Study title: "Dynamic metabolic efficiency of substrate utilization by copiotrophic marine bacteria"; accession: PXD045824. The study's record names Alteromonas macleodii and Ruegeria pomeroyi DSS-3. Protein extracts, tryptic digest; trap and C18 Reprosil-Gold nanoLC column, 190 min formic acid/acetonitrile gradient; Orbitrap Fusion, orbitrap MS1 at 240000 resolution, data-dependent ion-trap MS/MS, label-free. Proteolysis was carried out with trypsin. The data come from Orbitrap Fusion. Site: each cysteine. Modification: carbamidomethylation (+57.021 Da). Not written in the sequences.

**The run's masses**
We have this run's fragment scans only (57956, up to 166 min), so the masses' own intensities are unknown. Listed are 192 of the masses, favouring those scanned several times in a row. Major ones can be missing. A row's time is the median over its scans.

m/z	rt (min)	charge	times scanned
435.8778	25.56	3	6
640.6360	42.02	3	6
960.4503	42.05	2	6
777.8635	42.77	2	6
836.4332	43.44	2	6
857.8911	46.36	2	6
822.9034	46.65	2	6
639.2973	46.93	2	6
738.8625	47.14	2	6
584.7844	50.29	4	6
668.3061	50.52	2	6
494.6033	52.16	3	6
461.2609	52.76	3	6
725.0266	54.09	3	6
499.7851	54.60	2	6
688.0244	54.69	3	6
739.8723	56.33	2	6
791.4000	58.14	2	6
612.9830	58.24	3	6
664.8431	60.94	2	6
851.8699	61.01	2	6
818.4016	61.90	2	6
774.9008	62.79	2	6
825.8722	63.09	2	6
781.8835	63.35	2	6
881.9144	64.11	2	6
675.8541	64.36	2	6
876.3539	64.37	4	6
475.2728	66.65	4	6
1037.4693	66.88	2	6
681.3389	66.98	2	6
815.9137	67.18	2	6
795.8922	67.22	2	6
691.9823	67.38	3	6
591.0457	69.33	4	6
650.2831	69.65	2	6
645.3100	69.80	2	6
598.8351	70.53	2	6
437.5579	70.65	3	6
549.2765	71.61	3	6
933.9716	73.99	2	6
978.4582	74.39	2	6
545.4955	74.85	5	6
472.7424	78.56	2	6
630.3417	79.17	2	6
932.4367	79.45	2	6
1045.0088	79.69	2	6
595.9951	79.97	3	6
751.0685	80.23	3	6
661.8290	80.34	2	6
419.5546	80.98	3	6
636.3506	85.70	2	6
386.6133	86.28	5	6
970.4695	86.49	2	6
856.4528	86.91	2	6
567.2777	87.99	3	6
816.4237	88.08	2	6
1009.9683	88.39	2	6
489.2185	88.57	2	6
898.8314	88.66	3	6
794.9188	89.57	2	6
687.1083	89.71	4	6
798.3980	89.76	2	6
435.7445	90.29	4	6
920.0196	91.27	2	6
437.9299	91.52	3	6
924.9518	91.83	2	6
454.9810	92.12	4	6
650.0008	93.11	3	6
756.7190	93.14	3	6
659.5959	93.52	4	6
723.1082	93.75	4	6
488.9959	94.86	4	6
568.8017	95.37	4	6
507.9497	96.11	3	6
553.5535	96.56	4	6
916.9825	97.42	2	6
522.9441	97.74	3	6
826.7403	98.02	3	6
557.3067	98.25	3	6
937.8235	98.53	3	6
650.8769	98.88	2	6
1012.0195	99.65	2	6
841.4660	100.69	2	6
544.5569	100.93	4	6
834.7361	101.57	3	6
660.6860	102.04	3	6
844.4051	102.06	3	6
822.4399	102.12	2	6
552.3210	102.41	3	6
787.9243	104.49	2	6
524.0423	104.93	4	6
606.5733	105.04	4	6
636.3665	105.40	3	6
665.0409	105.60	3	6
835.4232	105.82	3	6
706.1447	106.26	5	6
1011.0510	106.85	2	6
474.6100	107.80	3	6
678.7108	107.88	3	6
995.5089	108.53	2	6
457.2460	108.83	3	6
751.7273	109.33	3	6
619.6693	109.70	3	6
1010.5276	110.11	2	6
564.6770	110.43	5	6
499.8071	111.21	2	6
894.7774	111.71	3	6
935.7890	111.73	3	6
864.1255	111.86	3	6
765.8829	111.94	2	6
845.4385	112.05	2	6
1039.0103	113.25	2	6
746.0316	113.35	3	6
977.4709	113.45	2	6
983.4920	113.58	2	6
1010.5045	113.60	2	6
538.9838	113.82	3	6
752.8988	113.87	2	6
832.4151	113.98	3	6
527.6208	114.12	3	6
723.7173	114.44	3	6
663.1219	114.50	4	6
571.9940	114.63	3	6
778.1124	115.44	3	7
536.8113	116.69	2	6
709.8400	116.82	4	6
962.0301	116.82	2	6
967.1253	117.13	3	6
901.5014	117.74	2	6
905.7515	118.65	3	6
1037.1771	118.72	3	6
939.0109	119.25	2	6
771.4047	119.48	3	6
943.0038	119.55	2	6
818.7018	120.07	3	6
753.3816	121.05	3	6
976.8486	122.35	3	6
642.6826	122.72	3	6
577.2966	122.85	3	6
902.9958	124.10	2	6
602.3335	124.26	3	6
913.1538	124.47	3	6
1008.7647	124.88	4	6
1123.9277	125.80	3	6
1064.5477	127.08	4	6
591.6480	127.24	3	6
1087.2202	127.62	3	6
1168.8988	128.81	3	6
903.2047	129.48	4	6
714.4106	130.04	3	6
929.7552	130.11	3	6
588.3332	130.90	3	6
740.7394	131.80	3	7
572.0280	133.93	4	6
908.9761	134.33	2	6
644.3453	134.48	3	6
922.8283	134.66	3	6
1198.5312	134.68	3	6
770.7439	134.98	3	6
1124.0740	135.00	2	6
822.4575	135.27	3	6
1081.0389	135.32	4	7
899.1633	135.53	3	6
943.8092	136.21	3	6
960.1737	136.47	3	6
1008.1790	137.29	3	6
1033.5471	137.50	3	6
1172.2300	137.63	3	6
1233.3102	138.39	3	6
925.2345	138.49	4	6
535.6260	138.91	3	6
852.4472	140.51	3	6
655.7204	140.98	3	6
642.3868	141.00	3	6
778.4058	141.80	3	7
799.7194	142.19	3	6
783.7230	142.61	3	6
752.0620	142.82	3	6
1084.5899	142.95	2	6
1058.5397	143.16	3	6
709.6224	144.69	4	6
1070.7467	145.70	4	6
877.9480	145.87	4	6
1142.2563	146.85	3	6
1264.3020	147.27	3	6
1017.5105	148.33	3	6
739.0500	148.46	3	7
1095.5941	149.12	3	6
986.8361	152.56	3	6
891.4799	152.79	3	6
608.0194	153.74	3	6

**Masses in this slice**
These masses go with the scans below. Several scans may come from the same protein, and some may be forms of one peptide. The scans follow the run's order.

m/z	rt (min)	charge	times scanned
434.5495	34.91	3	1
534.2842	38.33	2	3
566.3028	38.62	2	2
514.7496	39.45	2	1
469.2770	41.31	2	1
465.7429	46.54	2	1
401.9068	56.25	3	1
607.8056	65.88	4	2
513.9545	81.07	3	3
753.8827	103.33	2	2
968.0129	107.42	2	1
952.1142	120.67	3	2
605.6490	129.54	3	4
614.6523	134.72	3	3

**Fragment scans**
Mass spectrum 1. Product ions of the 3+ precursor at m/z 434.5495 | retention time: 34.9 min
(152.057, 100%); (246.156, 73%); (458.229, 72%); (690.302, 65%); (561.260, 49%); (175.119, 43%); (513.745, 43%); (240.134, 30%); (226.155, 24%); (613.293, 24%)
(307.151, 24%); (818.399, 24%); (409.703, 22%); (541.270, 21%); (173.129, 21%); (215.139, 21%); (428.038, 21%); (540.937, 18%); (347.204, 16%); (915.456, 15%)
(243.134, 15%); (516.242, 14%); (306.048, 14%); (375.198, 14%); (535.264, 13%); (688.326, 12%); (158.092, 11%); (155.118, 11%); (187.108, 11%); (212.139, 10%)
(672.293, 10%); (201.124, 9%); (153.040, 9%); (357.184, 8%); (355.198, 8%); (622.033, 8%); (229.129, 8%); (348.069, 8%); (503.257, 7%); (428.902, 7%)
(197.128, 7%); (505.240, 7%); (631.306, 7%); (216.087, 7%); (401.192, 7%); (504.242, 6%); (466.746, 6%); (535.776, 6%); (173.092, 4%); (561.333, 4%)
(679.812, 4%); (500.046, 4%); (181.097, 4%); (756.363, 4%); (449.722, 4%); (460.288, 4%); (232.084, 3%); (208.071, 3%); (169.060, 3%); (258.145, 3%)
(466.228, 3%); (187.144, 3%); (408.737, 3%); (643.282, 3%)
Shortlist:
1. GSLEPKEGEEAR, 0.99
Annotation: 175.12 y1, 246.16 y2, 375.20 y3, 504.24 y4, 561.26 y5, 690.30 y6, 818.40 y7, 409.70 y7++, 915.46 y8, 458.23 y8++, 258.15 b3, 158.09 y1-NH3, 229.13 y2-NH3, 357.18 y3-H2O, 672.29 y6-H2O, 401.19 y7-NH3++, 449.72 y8-NH3++, 513.75 y9-H2O++, 240.13 b3-H2O, 466.23 b5-H2O, 173.13 int(SL-CO), 201.12 int(SL), 215.14 int(LE-CO), 226.16 int(PK), 243.13 int(LE), 355.20 int(EPK)

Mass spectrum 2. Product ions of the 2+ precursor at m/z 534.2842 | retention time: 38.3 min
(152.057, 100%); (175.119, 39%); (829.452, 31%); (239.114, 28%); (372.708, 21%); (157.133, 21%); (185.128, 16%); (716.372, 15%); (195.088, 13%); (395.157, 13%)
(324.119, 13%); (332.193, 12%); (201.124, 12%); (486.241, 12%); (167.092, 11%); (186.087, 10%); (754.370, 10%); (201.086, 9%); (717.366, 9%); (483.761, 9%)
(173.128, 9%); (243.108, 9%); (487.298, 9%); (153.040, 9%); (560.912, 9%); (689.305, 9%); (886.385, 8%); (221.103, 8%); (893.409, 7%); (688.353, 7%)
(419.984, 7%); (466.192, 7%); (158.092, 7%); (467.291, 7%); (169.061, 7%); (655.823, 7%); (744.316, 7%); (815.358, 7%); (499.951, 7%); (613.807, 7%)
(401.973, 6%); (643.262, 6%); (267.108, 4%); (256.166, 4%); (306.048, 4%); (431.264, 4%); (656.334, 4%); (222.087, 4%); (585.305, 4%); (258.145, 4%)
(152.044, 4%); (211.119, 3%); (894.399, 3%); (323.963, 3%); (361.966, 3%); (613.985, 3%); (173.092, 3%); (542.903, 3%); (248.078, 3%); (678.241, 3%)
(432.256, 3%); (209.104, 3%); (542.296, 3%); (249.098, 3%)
Shortlist:
1. THLNDQLAR, 0.99
Annotation: 175.12 y1, 487.30 y4, 716.37 y6, 829.45 y7, 483.76 y8++, 239.11 b2, 158.09 y1-NH3, 221.10 b2-H2O, 211.12 a2

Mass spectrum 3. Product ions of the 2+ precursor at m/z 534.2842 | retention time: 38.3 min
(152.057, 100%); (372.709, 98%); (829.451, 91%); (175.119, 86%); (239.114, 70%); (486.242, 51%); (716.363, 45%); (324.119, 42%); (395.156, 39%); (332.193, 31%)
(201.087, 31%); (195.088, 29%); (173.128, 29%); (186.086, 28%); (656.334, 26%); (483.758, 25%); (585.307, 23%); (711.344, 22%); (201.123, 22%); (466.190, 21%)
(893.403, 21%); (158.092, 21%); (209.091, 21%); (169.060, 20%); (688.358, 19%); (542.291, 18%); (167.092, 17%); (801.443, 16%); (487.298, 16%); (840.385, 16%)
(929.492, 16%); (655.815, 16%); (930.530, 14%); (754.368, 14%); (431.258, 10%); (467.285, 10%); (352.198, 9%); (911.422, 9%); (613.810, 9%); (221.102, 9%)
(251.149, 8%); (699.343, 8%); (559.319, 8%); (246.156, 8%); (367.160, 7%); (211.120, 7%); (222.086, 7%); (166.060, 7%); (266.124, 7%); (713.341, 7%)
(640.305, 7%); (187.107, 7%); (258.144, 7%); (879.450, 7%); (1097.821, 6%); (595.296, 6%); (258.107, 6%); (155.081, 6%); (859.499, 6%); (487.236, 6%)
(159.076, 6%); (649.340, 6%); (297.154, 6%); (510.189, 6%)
Same precursor as scan 2 and at about the same time. Recurring here: scan 2's b2, y1, y4, y6, y7 and y8++.
Shortlist:
1. THLNDQLAR, 0.99
Annotation: 175.12 y1, 246.16 y2, 487.30 y4, 716.36 y6, 829.45 y7, 483.76 y8++, 239.11 b2, 352.20 b3, 158.09 y1-NH3, 699.34 y6-NH3, 221.10 b2-H2O, 211.12 a2

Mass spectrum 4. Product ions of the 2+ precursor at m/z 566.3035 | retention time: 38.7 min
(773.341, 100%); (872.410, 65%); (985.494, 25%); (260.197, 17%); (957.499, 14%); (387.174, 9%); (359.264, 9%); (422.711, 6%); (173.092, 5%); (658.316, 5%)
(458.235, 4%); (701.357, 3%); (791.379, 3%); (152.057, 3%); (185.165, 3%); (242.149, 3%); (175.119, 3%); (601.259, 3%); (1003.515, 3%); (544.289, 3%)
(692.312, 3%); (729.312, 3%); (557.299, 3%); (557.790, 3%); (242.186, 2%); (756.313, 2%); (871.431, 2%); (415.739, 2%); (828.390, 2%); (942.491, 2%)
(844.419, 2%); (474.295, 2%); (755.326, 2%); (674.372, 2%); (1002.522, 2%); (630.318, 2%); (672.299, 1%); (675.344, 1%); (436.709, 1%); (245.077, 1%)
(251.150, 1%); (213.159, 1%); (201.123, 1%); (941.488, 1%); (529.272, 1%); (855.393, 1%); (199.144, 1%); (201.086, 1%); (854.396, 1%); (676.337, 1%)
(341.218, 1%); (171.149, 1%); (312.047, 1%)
Shortlist:
1. TAERAEDVIK, 0.99
Annotation: 260.20 y2, 359.26 y3, 474.30 y4, 674.37 y6, 415.74 y7++, 173.09 b2, 458.24 b4, 529.27 b5, 658.32 b6, 773.34 b7, 387.17 b7++, 872.41 b8, 436.71 b8++, 985.49 b9, 242.19 y2-H2O, 942.49 y8-NH3, 755.33 b7-H2O, 756.31 b7-NH3, 854.40 b8-H2O, 630.32 a6, 844.42 a8, 957.50 a9, 557.30 precursor-H2O++, 557.79 precursor-NH3++, 185.17 int(VI-CO), 201.09 int(AE), 213.16 int(VI), 245.08 int(ED), 855.39 b8-H2O isotope
Apparently also in the isolation window: AGLVVGCDGRK [z=2] - 242.15 b3, 341.22 b4, 692.31 y6, 791.38 y7

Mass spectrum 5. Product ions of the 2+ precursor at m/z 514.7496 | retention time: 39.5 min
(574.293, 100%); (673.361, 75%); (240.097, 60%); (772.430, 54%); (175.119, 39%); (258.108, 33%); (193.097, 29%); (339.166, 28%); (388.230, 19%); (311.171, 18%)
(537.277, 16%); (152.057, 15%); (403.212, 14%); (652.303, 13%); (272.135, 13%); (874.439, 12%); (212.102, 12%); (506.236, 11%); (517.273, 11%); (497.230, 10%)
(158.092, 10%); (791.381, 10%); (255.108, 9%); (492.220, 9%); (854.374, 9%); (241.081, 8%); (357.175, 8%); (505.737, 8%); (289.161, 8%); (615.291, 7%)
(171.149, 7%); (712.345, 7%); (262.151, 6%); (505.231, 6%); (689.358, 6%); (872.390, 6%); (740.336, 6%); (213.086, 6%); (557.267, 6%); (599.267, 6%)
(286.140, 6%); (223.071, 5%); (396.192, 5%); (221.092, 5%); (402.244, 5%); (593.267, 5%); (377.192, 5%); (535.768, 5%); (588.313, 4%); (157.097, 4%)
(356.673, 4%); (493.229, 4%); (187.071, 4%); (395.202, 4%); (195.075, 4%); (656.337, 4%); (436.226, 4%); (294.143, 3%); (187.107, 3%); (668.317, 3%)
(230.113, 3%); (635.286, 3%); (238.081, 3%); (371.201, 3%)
Shortlist:
1. GYRDTFNR, 0.99
Annotation: 175.12 y1, 289.16 y2, 436.23 y3, 537.28 y4, 652.30 y5, 221.09 b2, 377.19 b3, 492.22 b4, 593.27 b5, 740.34 b6, 854.37 b7, 158.09 y1-NH3, 272.14 y2-NH3, 791.38 y6-NH3, 396.19 y6-NH3++, 193.10 a2, 712.35 a6, 505.74 precursor-H2O++, 506.24 precursor-NH3++
Apparently also in the isolation window: EQVVGEVNR [z=2] - 258.11 b2, 357.18 b3, 388.23 y3, 517.27 y4, 574.29 y5, 673.36 y6, 772.43 y7

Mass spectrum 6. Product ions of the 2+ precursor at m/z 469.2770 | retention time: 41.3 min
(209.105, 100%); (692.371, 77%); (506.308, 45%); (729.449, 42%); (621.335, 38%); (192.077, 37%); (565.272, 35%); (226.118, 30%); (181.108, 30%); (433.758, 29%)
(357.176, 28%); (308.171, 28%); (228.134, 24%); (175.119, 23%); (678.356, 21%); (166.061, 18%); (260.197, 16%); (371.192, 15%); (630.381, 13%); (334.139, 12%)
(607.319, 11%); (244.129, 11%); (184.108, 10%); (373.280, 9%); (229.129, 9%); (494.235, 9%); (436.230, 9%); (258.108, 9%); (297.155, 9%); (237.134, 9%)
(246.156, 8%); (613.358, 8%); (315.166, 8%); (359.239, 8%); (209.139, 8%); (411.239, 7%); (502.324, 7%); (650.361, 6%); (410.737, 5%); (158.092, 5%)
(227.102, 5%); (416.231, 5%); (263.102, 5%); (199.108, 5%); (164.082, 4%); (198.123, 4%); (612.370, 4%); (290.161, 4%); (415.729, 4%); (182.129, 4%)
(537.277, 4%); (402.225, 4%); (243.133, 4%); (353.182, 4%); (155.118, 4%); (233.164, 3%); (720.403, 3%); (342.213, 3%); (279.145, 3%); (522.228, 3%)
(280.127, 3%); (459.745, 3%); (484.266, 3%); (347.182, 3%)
Shortlist:
1. AHVQELIK, 0.99
Annotation: 260.20 y2, 373.28 y3, 502.32 y4, 630.38 y5, 729.45 y6, 433.76 y7++, 209.11 b2, 308.17 b3, 436.23 b4, 565.27 b5, 678.36 b6, 612.37 y5-H2O, 613.36 y5-NH3, 290.16 b3-H2O, 181.11 a2, 537.28 a5, 650.36 a6, 353.18 int(QEL-H2O), 357.18 int(VQE), 371.19 int(QEL), 494.24 int(HVQE)
Apparently also in the isolation window: DKADFIAR [z=2] - 175.12 y1, 244.13 b2, 246.16 y2, 315.17 b3, 359.24 y3, 506.31 y4, 621.34 y5, 692.37 y6

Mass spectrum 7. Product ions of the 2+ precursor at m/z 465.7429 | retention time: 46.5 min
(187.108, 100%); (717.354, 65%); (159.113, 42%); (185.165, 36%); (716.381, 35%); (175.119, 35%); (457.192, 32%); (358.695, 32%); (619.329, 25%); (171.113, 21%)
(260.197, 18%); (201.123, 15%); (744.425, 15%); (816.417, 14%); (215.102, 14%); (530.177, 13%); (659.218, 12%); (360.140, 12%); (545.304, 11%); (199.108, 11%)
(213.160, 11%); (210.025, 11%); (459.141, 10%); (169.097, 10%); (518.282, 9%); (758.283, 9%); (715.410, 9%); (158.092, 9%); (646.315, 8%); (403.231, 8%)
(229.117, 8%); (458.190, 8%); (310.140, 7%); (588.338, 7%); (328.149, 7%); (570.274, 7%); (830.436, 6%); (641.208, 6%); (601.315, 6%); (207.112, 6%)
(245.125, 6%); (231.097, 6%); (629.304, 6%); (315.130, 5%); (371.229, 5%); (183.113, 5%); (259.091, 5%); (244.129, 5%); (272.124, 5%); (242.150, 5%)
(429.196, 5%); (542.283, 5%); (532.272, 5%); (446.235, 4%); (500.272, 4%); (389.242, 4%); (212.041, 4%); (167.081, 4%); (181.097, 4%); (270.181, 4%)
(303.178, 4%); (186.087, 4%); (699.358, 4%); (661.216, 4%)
Shortlist:
1. DVPTEEIK, 0.99
Annotation: 260.20 y2, 389.24 y3, 518.28 y4, 619.33 y5, 716.38 y6, 358.70 y6++, 215.10 b2, 371.23 y3-H2O, 500.27 y4-H2O, 601.32 y5-H2O, 699.36 y6-NH3, 187.11 a2, 310.14 int(PTE-H2O), 328.15 int(PTE), 360.14 int(TEE), 457.19 int(PTEE), 570.27 int(PTEEI)

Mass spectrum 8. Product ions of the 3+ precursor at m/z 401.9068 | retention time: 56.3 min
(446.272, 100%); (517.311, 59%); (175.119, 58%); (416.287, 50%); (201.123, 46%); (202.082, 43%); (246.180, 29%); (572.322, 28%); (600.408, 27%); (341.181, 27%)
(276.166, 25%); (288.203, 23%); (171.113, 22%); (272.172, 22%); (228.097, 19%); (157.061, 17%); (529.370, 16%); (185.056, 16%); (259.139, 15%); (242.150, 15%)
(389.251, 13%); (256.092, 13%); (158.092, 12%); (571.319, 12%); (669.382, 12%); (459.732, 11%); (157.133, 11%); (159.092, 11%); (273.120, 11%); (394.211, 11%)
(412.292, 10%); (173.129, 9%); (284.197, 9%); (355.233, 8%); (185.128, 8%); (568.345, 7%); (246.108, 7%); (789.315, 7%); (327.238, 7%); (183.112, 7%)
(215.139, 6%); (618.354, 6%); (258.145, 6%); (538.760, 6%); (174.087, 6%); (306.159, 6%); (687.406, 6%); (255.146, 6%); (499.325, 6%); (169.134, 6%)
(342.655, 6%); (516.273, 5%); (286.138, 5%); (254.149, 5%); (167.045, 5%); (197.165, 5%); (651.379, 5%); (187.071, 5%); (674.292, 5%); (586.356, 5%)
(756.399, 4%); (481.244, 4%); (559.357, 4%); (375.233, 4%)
Shortlist:
1. KLGISSTAGLTR, 0.99
Annotation: 175.12 y1, 276.17 y2, 389.25 y3, 446.27 y4, 517.31 y5, 618.35 y6, 412.29 b4, 499.33 b5, 586.36 b6, 687.41 b7, 158.09 y1-NH3, 259.14 y2-NH3, 568.35 b6-H2O, 242.15 int(AGL), 258.15 int(GIS), 284.20 int(LGI)
Apparently also in the isolation window: SNALGLVK [z=2] - 202.08 b2, 246.18 y2, 273.12 b3, 416.29 y4, 529.37 y5, 600.41 y6

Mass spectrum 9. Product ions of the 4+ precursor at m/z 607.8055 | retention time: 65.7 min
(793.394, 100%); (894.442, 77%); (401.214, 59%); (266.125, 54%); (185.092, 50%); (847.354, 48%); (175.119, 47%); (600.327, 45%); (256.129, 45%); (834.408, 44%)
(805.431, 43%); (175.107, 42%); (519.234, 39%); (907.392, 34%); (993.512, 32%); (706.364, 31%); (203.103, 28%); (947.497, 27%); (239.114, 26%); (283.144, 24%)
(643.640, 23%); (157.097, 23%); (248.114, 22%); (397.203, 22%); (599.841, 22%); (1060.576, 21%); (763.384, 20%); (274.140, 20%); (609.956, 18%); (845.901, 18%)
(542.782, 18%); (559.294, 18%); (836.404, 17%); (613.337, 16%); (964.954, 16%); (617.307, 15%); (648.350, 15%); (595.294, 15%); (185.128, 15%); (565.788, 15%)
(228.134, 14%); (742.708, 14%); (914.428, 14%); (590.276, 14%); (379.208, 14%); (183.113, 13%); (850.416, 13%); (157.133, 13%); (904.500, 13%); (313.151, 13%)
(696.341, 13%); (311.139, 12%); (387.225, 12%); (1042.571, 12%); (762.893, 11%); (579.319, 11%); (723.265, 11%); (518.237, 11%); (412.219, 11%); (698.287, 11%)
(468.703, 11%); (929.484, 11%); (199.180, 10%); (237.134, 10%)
Shortlist:
1. TTALITHADCLTHVTPTGHPER, 0.99
Annotation: 175.12 y1, 401.21 y3, 595.29 y5, 696.34 y6, 793.39 y7, 397.20 y7++, 894.44 y8, 993.51 y9, 565.79 y10++, 845.90 y15++, 914.43 y16++, 609.96 y16+++, 964.95 y17++, 643.64 y17+++, 742.71 y20+++, 203.10 b2, 274.14 b3, 387.23 b4, 185.09 b2-H2O, 256.13 b3-H2O, 175.11 a2, 157.13 int(AL-CO), 185.13 int(AL), 237.13 int(HV), 239.11 int(TH)

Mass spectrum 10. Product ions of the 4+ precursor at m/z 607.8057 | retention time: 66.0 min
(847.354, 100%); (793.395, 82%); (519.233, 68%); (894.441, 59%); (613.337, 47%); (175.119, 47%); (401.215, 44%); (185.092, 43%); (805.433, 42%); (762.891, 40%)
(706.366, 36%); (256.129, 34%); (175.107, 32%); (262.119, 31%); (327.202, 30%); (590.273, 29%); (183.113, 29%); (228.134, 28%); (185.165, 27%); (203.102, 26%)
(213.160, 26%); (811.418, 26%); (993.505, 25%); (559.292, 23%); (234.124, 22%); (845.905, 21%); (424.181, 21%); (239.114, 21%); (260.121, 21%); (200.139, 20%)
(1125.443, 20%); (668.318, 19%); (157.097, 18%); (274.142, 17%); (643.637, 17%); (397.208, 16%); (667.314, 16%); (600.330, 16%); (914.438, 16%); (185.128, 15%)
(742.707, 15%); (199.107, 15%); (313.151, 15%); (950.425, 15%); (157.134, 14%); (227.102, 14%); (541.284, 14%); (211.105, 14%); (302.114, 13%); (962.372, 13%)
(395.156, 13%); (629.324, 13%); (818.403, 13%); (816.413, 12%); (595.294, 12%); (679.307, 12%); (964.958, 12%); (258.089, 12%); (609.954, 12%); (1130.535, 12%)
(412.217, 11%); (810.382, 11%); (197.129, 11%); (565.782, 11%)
The same precursor as scan 9 and at about the same time. Recurring here: that scan's y9, y10++, y15++, y16++, y16+++, y17++, y17+++ and y20+++.
Shortlist:
1. TTALITHADCLTHVTPTGHPER, 0.99
Annotation: 175.12 y1, 401.22 y3, 595.29 y5, 793.40 y7, 397.21 y7++, 894.44 y8, 993.51 y9, 565.78 y10++, 810.38 y14++, 845.91 y15++, 914.44 y16++, 609.95 y16+++, 964.96 y17++, 643.64 y17+++, 742.71 y20+++, 203.10 b2, 274.14 b3, 818.40 b15++, 679.31 y6-NH3, 185.09 b2-H2O, 256.13 b3-H2O, 175.11 a2

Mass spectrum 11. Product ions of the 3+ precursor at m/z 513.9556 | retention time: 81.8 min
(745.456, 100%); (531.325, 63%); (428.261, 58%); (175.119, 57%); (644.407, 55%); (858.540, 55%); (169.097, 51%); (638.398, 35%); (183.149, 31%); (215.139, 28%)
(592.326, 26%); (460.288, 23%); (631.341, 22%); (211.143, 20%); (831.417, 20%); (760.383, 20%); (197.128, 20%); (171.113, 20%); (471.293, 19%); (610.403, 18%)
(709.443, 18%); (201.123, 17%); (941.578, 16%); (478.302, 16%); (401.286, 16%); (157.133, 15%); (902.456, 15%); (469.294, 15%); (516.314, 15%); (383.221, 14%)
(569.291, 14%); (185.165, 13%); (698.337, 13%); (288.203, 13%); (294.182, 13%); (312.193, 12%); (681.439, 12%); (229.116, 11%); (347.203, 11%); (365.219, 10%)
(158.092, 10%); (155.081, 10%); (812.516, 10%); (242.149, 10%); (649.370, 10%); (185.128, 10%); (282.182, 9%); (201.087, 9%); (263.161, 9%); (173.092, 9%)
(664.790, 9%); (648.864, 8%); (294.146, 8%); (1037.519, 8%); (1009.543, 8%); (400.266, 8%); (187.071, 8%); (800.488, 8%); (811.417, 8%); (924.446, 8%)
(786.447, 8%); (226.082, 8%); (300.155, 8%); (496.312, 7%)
Shortlist:
1. RVTAPLAAEDDLLR, 0.99
Annotation: 175.12 y1, 288.20 y2, 401.29 y3, 516.31 y4, 631.34 y5, 760.38 y6, 831.42 y7, 902.46 y8, 428.26 b4, 263.16 b5++, 638.40 b6, 158.09 y1-NH3, 400.27 a4, 610.40 a6, 282.18 int(APL)

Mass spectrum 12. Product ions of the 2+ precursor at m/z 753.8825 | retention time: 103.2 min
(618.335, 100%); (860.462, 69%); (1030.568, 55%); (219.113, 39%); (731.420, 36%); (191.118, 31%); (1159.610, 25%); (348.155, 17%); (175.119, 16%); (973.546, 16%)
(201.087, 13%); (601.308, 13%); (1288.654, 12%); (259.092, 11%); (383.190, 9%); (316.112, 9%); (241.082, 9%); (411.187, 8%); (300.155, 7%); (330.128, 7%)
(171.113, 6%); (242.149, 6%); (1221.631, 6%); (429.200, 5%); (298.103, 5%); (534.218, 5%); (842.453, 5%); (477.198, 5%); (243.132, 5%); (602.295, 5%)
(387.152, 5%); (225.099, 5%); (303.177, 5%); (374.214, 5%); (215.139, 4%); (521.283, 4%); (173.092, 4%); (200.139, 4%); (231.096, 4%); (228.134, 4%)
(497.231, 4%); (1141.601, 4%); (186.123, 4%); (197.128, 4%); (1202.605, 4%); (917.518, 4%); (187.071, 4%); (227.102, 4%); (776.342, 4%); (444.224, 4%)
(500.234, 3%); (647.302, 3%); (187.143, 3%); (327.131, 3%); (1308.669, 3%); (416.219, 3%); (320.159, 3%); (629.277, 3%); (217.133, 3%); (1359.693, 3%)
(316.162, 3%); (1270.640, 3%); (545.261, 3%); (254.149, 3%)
Shortlist:
1. FAEEGIEIPFAQR, 0.99
Annotation: 175.12 y1, 303.18 y2, 374.21 y3, 521.28 y4, 618.34 y5, 731.42 y6, 860.46 y7, 973.55 y8, 1030.57 y9, 1159.61 y10, 1288.65 y11, 1359.69 y12, 219.11 b2, 348.16 b3, 477.20 b4, 534.22 b5, 647.30 b6, 776.34 b7, 601.31 y5-NH3, 842.45 y7-H2O, 1141.60 y10-H2O, 1270.64 y11-H2O, 191.12 a2, 320.16 a3, 171.11 int(GI), 173.09 int(AE-CO), 187.07 int(EG), 201.09 int(AE), 215.14 int(IE-CO), 231.10 int(EE-CO), 241.08 int(EE-H2O), 243.13 int(IE), 259.09 int(EE), 298.10 int(EEG-H2O), 300.16 int(EGI), 316.11 int(EEG), 330.13 int(AEE), 387.15 int(AEEG), 429.20 int(EEGI), 444.22 int(PFAQ)

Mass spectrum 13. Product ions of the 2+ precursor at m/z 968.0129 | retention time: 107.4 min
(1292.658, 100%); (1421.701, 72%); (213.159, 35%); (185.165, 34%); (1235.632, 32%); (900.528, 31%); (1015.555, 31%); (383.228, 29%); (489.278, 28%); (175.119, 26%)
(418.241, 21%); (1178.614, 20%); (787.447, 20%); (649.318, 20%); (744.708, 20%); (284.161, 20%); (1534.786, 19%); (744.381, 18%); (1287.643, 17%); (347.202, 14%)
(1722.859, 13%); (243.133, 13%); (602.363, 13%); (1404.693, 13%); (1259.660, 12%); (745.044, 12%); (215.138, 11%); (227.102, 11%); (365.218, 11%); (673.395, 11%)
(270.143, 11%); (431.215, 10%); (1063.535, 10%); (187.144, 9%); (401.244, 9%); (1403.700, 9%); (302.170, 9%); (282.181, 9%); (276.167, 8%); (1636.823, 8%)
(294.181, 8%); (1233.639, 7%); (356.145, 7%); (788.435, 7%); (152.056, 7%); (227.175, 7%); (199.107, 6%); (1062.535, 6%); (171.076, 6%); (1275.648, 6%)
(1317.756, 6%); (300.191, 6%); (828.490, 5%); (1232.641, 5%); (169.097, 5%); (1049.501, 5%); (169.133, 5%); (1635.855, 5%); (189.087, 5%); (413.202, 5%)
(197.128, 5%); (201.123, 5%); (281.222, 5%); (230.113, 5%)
Shortlist:
1. IVSTLEGGYDLNALAAATR, 0.99
Annotation: 175.12 y1, 276.17 y2, 347.20 y3, 418.24 y4, 489.28 y5, 602.36 y6, 673.40 y7, 787.45 y8, 900.53 y9, 1015.56 y10, 1178.61 y11, 1235.63 y12, 1292.66 y13, 1421.70 y14, 1534.79 y15, 1722.86 y17, 213.16 b2, 300.19 b3, 401.24 b4, 1275.65 y13-NH3, 1403.70 y14-H2O, 1404.69 y14-NH3, 282.18 b3-H2O, 383.23 b4-H2O, 185.17 a2, 171.08 int(ST-H2O), 187.14 int(TL-CO), 189.09 int(ST), 197.13 int(TL-H2O), 215.14 int(TL), 243.13 int(LE), 284.16 int(STL-H2O), 302.17 int(STL), 431.22 int(STLE)

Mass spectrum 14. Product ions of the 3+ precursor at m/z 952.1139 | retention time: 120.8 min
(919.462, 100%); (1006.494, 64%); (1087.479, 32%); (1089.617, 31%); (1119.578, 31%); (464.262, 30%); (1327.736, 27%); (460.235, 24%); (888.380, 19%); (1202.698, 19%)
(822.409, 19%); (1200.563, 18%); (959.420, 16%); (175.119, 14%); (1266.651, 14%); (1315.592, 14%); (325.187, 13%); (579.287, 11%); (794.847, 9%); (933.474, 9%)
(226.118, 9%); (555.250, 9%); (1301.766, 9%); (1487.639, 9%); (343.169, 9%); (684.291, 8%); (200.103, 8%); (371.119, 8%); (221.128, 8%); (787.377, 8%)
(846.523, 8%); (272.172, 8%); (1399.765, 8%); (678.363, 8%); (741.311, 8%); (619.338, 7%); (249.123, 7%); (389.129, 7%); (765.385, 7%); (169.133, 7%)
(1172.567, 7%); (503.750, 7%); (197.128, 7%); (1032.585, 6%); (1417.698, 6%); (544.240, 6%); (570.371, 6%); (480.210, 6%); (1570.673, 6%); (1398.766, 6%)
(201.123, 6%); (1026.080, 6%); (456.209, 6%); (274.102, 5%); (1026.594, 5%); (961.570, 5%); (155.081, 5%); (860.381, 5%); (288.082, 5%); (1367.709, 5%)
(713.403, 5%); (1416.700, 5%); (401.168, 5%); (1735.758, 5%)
Shortlist:
1. DARPDEGFAQIDGDTFLSPGSVDAAFR, 0.99
Annotation: 175.12 y1, 464.26 y4, 579.29 y5, 678.36 y6, 765.39 y7, 822.41 y8, 919.46 y9, 460.24 y9++, 1006.49 y10, 503.75 y10++, 1119.58 y11, 1266.65 y12, 1367.71 y13, 343.17 b3, 555.25 b5, 684.29 b6, 741.31 b7, 888.38 b8, 959.42 b9, 480.21 b9++, 1087.48 b10, 544.24 b10++, 1200.56 b11, 1315.59 b12, 1487.64 b14, 794.85 b15++, 1735.76 b16, 1570.67 b15-H2O, 1172.57 a11, 155.08 int(PG), 200.10 int(AQ), 201.12 int(LS), 221.13 int(TF-CO), 249.12 int(TF), 274.10 int(GDT), 288.08 int(DGD), 389.13 int(DGDT), 401.17 int(IDGD), 456.21 int(PGSVD)

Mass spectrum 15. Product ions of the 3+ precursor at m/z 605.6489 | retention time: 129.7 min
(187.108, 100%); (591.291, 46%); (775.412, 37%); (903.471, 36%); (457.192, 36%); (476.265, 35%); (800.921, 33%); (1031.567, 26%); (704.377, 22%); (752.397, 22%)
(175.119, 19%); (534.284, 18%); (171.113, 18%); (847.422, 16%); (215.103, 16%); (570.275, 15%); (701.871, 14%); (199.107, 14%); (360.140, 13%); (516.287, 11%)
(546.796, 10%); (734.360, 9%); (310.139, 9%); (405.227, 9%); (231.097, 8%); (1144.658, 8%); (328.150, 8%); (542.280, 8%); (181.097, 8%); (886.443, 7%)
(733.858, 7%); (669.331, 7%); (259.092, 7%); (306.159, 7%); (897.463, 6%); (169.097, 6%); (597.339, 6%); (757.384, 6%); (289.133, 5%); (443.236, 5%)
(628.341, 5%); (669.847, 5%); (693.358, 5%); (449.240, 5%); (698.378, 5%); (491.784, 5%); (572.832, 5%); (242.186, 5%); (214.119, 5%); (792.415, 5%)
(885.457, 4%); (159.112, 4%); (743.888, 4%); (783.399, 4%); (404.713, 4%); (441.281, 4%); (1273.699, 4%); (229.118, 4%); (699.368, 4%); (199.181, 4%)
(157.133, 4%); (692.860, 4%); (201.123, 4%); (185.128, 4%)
Compared with scan 7, this peptide measures about 884.45 Da heavier. The peaks in common include that scan's b2. Moved by the same mass, divided by the ion's charge: that scan's y2 to 1144.66 (y10 here), y3 to 1273.70 (y11 here), y6++ to 800.92 (y14++ here).
Shortlist:
1. DVPTEEIKQAIDAVMR, 0.99
Annotation: 175.12 y1, 306.16 y2, 405.23 y3, 476.27 y4, 591.29 y5, 704.38 y6, 775.41 y7, 903.47 y8, 1031.57 y9, 516.29 y9++, 1144.66 y10, 572.83 y10++, 1273.70 y11, 701.87 y12++, 752.40 y13++, 800.92 y14++, 534.28 y14+++, 215.10 b2, 289.13 y2-NH3, 885.46 y8-H2O, 886.44 y8-NH3, 443.24 y8-H2O++, 628.34 y11-H2O++, 692.86 y12-H2O++, 693.36 y12-NH3++, 743.89 y13-NH3++, 792.42 y14-NH3++, 187.11 a2, 157.13 int(AI-CO), 171.11 int(AV), 181.10 int(PT-H2O), 185.13 int(AI), 199.11 int(PT), 201.12 int(ID-CO), 229.12 int(ID), 231.10 int(TE), 242.19 int(IK), 259.09 int(EE), 310.14 int(PTE-H2O), 328.15 int(PTE), 360.14 int(TEE), 441.28 int(IKQA), 457.19 int(PTEE), 570.28 int(PTEEI)

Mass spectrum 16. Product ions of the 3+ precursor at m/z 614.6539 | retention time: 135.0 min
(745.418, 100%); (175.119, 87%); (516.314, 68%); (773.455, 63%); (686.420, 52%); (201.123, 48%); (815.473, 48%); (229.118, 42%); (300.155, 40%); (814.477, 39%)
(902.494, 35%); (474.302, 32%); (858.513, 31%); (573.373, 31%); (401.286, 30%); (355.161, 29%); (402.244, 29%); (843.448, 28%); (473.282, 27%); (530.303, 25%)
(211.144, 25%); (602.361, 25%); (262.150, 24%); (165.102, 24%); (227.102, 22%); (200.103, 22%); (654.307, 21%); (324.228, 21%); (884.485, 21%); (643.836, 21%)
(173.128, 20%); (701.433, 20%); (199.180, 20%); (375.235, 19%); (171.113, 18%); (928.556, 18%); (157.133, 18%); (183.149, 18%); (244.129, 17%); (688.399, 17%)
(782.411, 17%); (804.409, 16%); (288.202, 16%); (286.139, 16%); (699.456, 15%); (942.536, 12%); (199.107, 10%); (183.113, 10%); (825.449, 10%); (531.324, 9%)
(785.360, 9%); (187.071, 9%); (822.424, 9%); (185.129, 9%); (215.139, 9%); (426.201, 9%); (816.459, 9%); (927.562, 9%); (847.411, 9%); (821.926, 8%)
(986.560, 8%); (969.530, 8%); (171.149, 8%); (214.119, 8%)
Shortlist:
1. IDPEQAMAQIGDVVLSR, 0.99
Annotation: 175.12 y1, 262.15 y2, 375.24 y3, 474.30 y4, 573.37 y5, 688.40 y6, 745.42 y7, 858.51 y8, 986.56 y9, 229.12 b2, 654.31 b6, 785.36 b7, 969.53 y9-NH3, 201.12 a2, 286.14 int(IGD), 355.16 int(PEQ), 426.20 int(PEQA)
Apparently also in the isolation window: ADLIDLLAGAVR [z=2] - 187.07 b2, 300.16 b3, 402.24 y4, 473.28 y5, 814.48 y8, 927.56 y9

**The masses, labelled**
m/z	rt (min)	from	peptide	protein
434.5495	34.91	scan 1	GSLEPKEGEEAR	DNA-binding response regulator, LuxR family (Q5LQB7)
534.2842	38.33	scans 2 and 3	THLNDQLAR	Mechanosensitive ion channel family protein (Q5LS48)
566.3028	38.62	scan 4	TAERAEDVIK	Mechanosensitive ion channel family protein (Q5LS48)
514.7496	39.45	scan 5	GYRDTFNR	Mechanosensitive ion channel family protein (Q5LS48)
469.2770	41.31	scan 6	AHVQELIK	Histone deacetylase family protein (Q5LX39)
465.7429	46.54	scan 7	DVPTEEIK	DNA-binding response regulator, LuxR family (Q5LQB7)
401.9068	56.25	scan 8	KLGISSTAGLTR	DNA-binding response regulator, LuxR family (Q5LQB7)
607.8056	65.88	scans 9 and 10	TTALITHADCLTHVTPTGHPER	Histone deacetylase family protein (Q5LX39)
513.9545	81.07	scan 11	RVTAPLAAEDDLLR	Histone deacetylase family protein (Q5LX39)
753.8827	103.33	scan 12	FAEEGIEIPFAQR	Mechanosensitive ion channel family protein (Q5LS48)
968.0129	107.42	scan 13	IVSTLEGGYDLNALAAATR	Histone deacetylase family protein (Q5LX39)
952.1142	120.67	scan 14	DARPDEGFAQIDGDTFLSPGSVDAAFR	Histone deacetylase family protein (Q5LX39)
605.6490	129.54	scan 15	DVPTEEIKQAIDAVMR	DNA-binding response regulator, LuxR family (Q5LQB7)
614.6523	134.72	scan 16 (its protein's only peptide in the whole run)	IDPEQAMAQIGDVVLSR	tRNA synthetase, class I family protein (Q5LST1) (rests on one peptide)

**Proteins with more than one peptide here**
- Scans 1, 7, 8 and 15: 4 peptides of DNA-binding response regulator, LuxR family (SPO2575, Q5LQB7). These scans cover residues 109-124, 135-146 and 190-201 of its 216 residues.
- Scans 2, 3, 4, 5 and 12: 4 peptides of Mechanosensitive ion channel family protein (SPO1922, Q5LS48). These scans cover residues 47-56, 74-81, 119-127 and 756-768 of its 810 residues.
- Scans 6, 9, 10, 11, 13 and 14: 5 peptides of Histone deacetylase family protein (SPO0250, Q5LX39). These scans cover residues 2-23, 41-54, 66-92 and 279-305 of its 308 residues.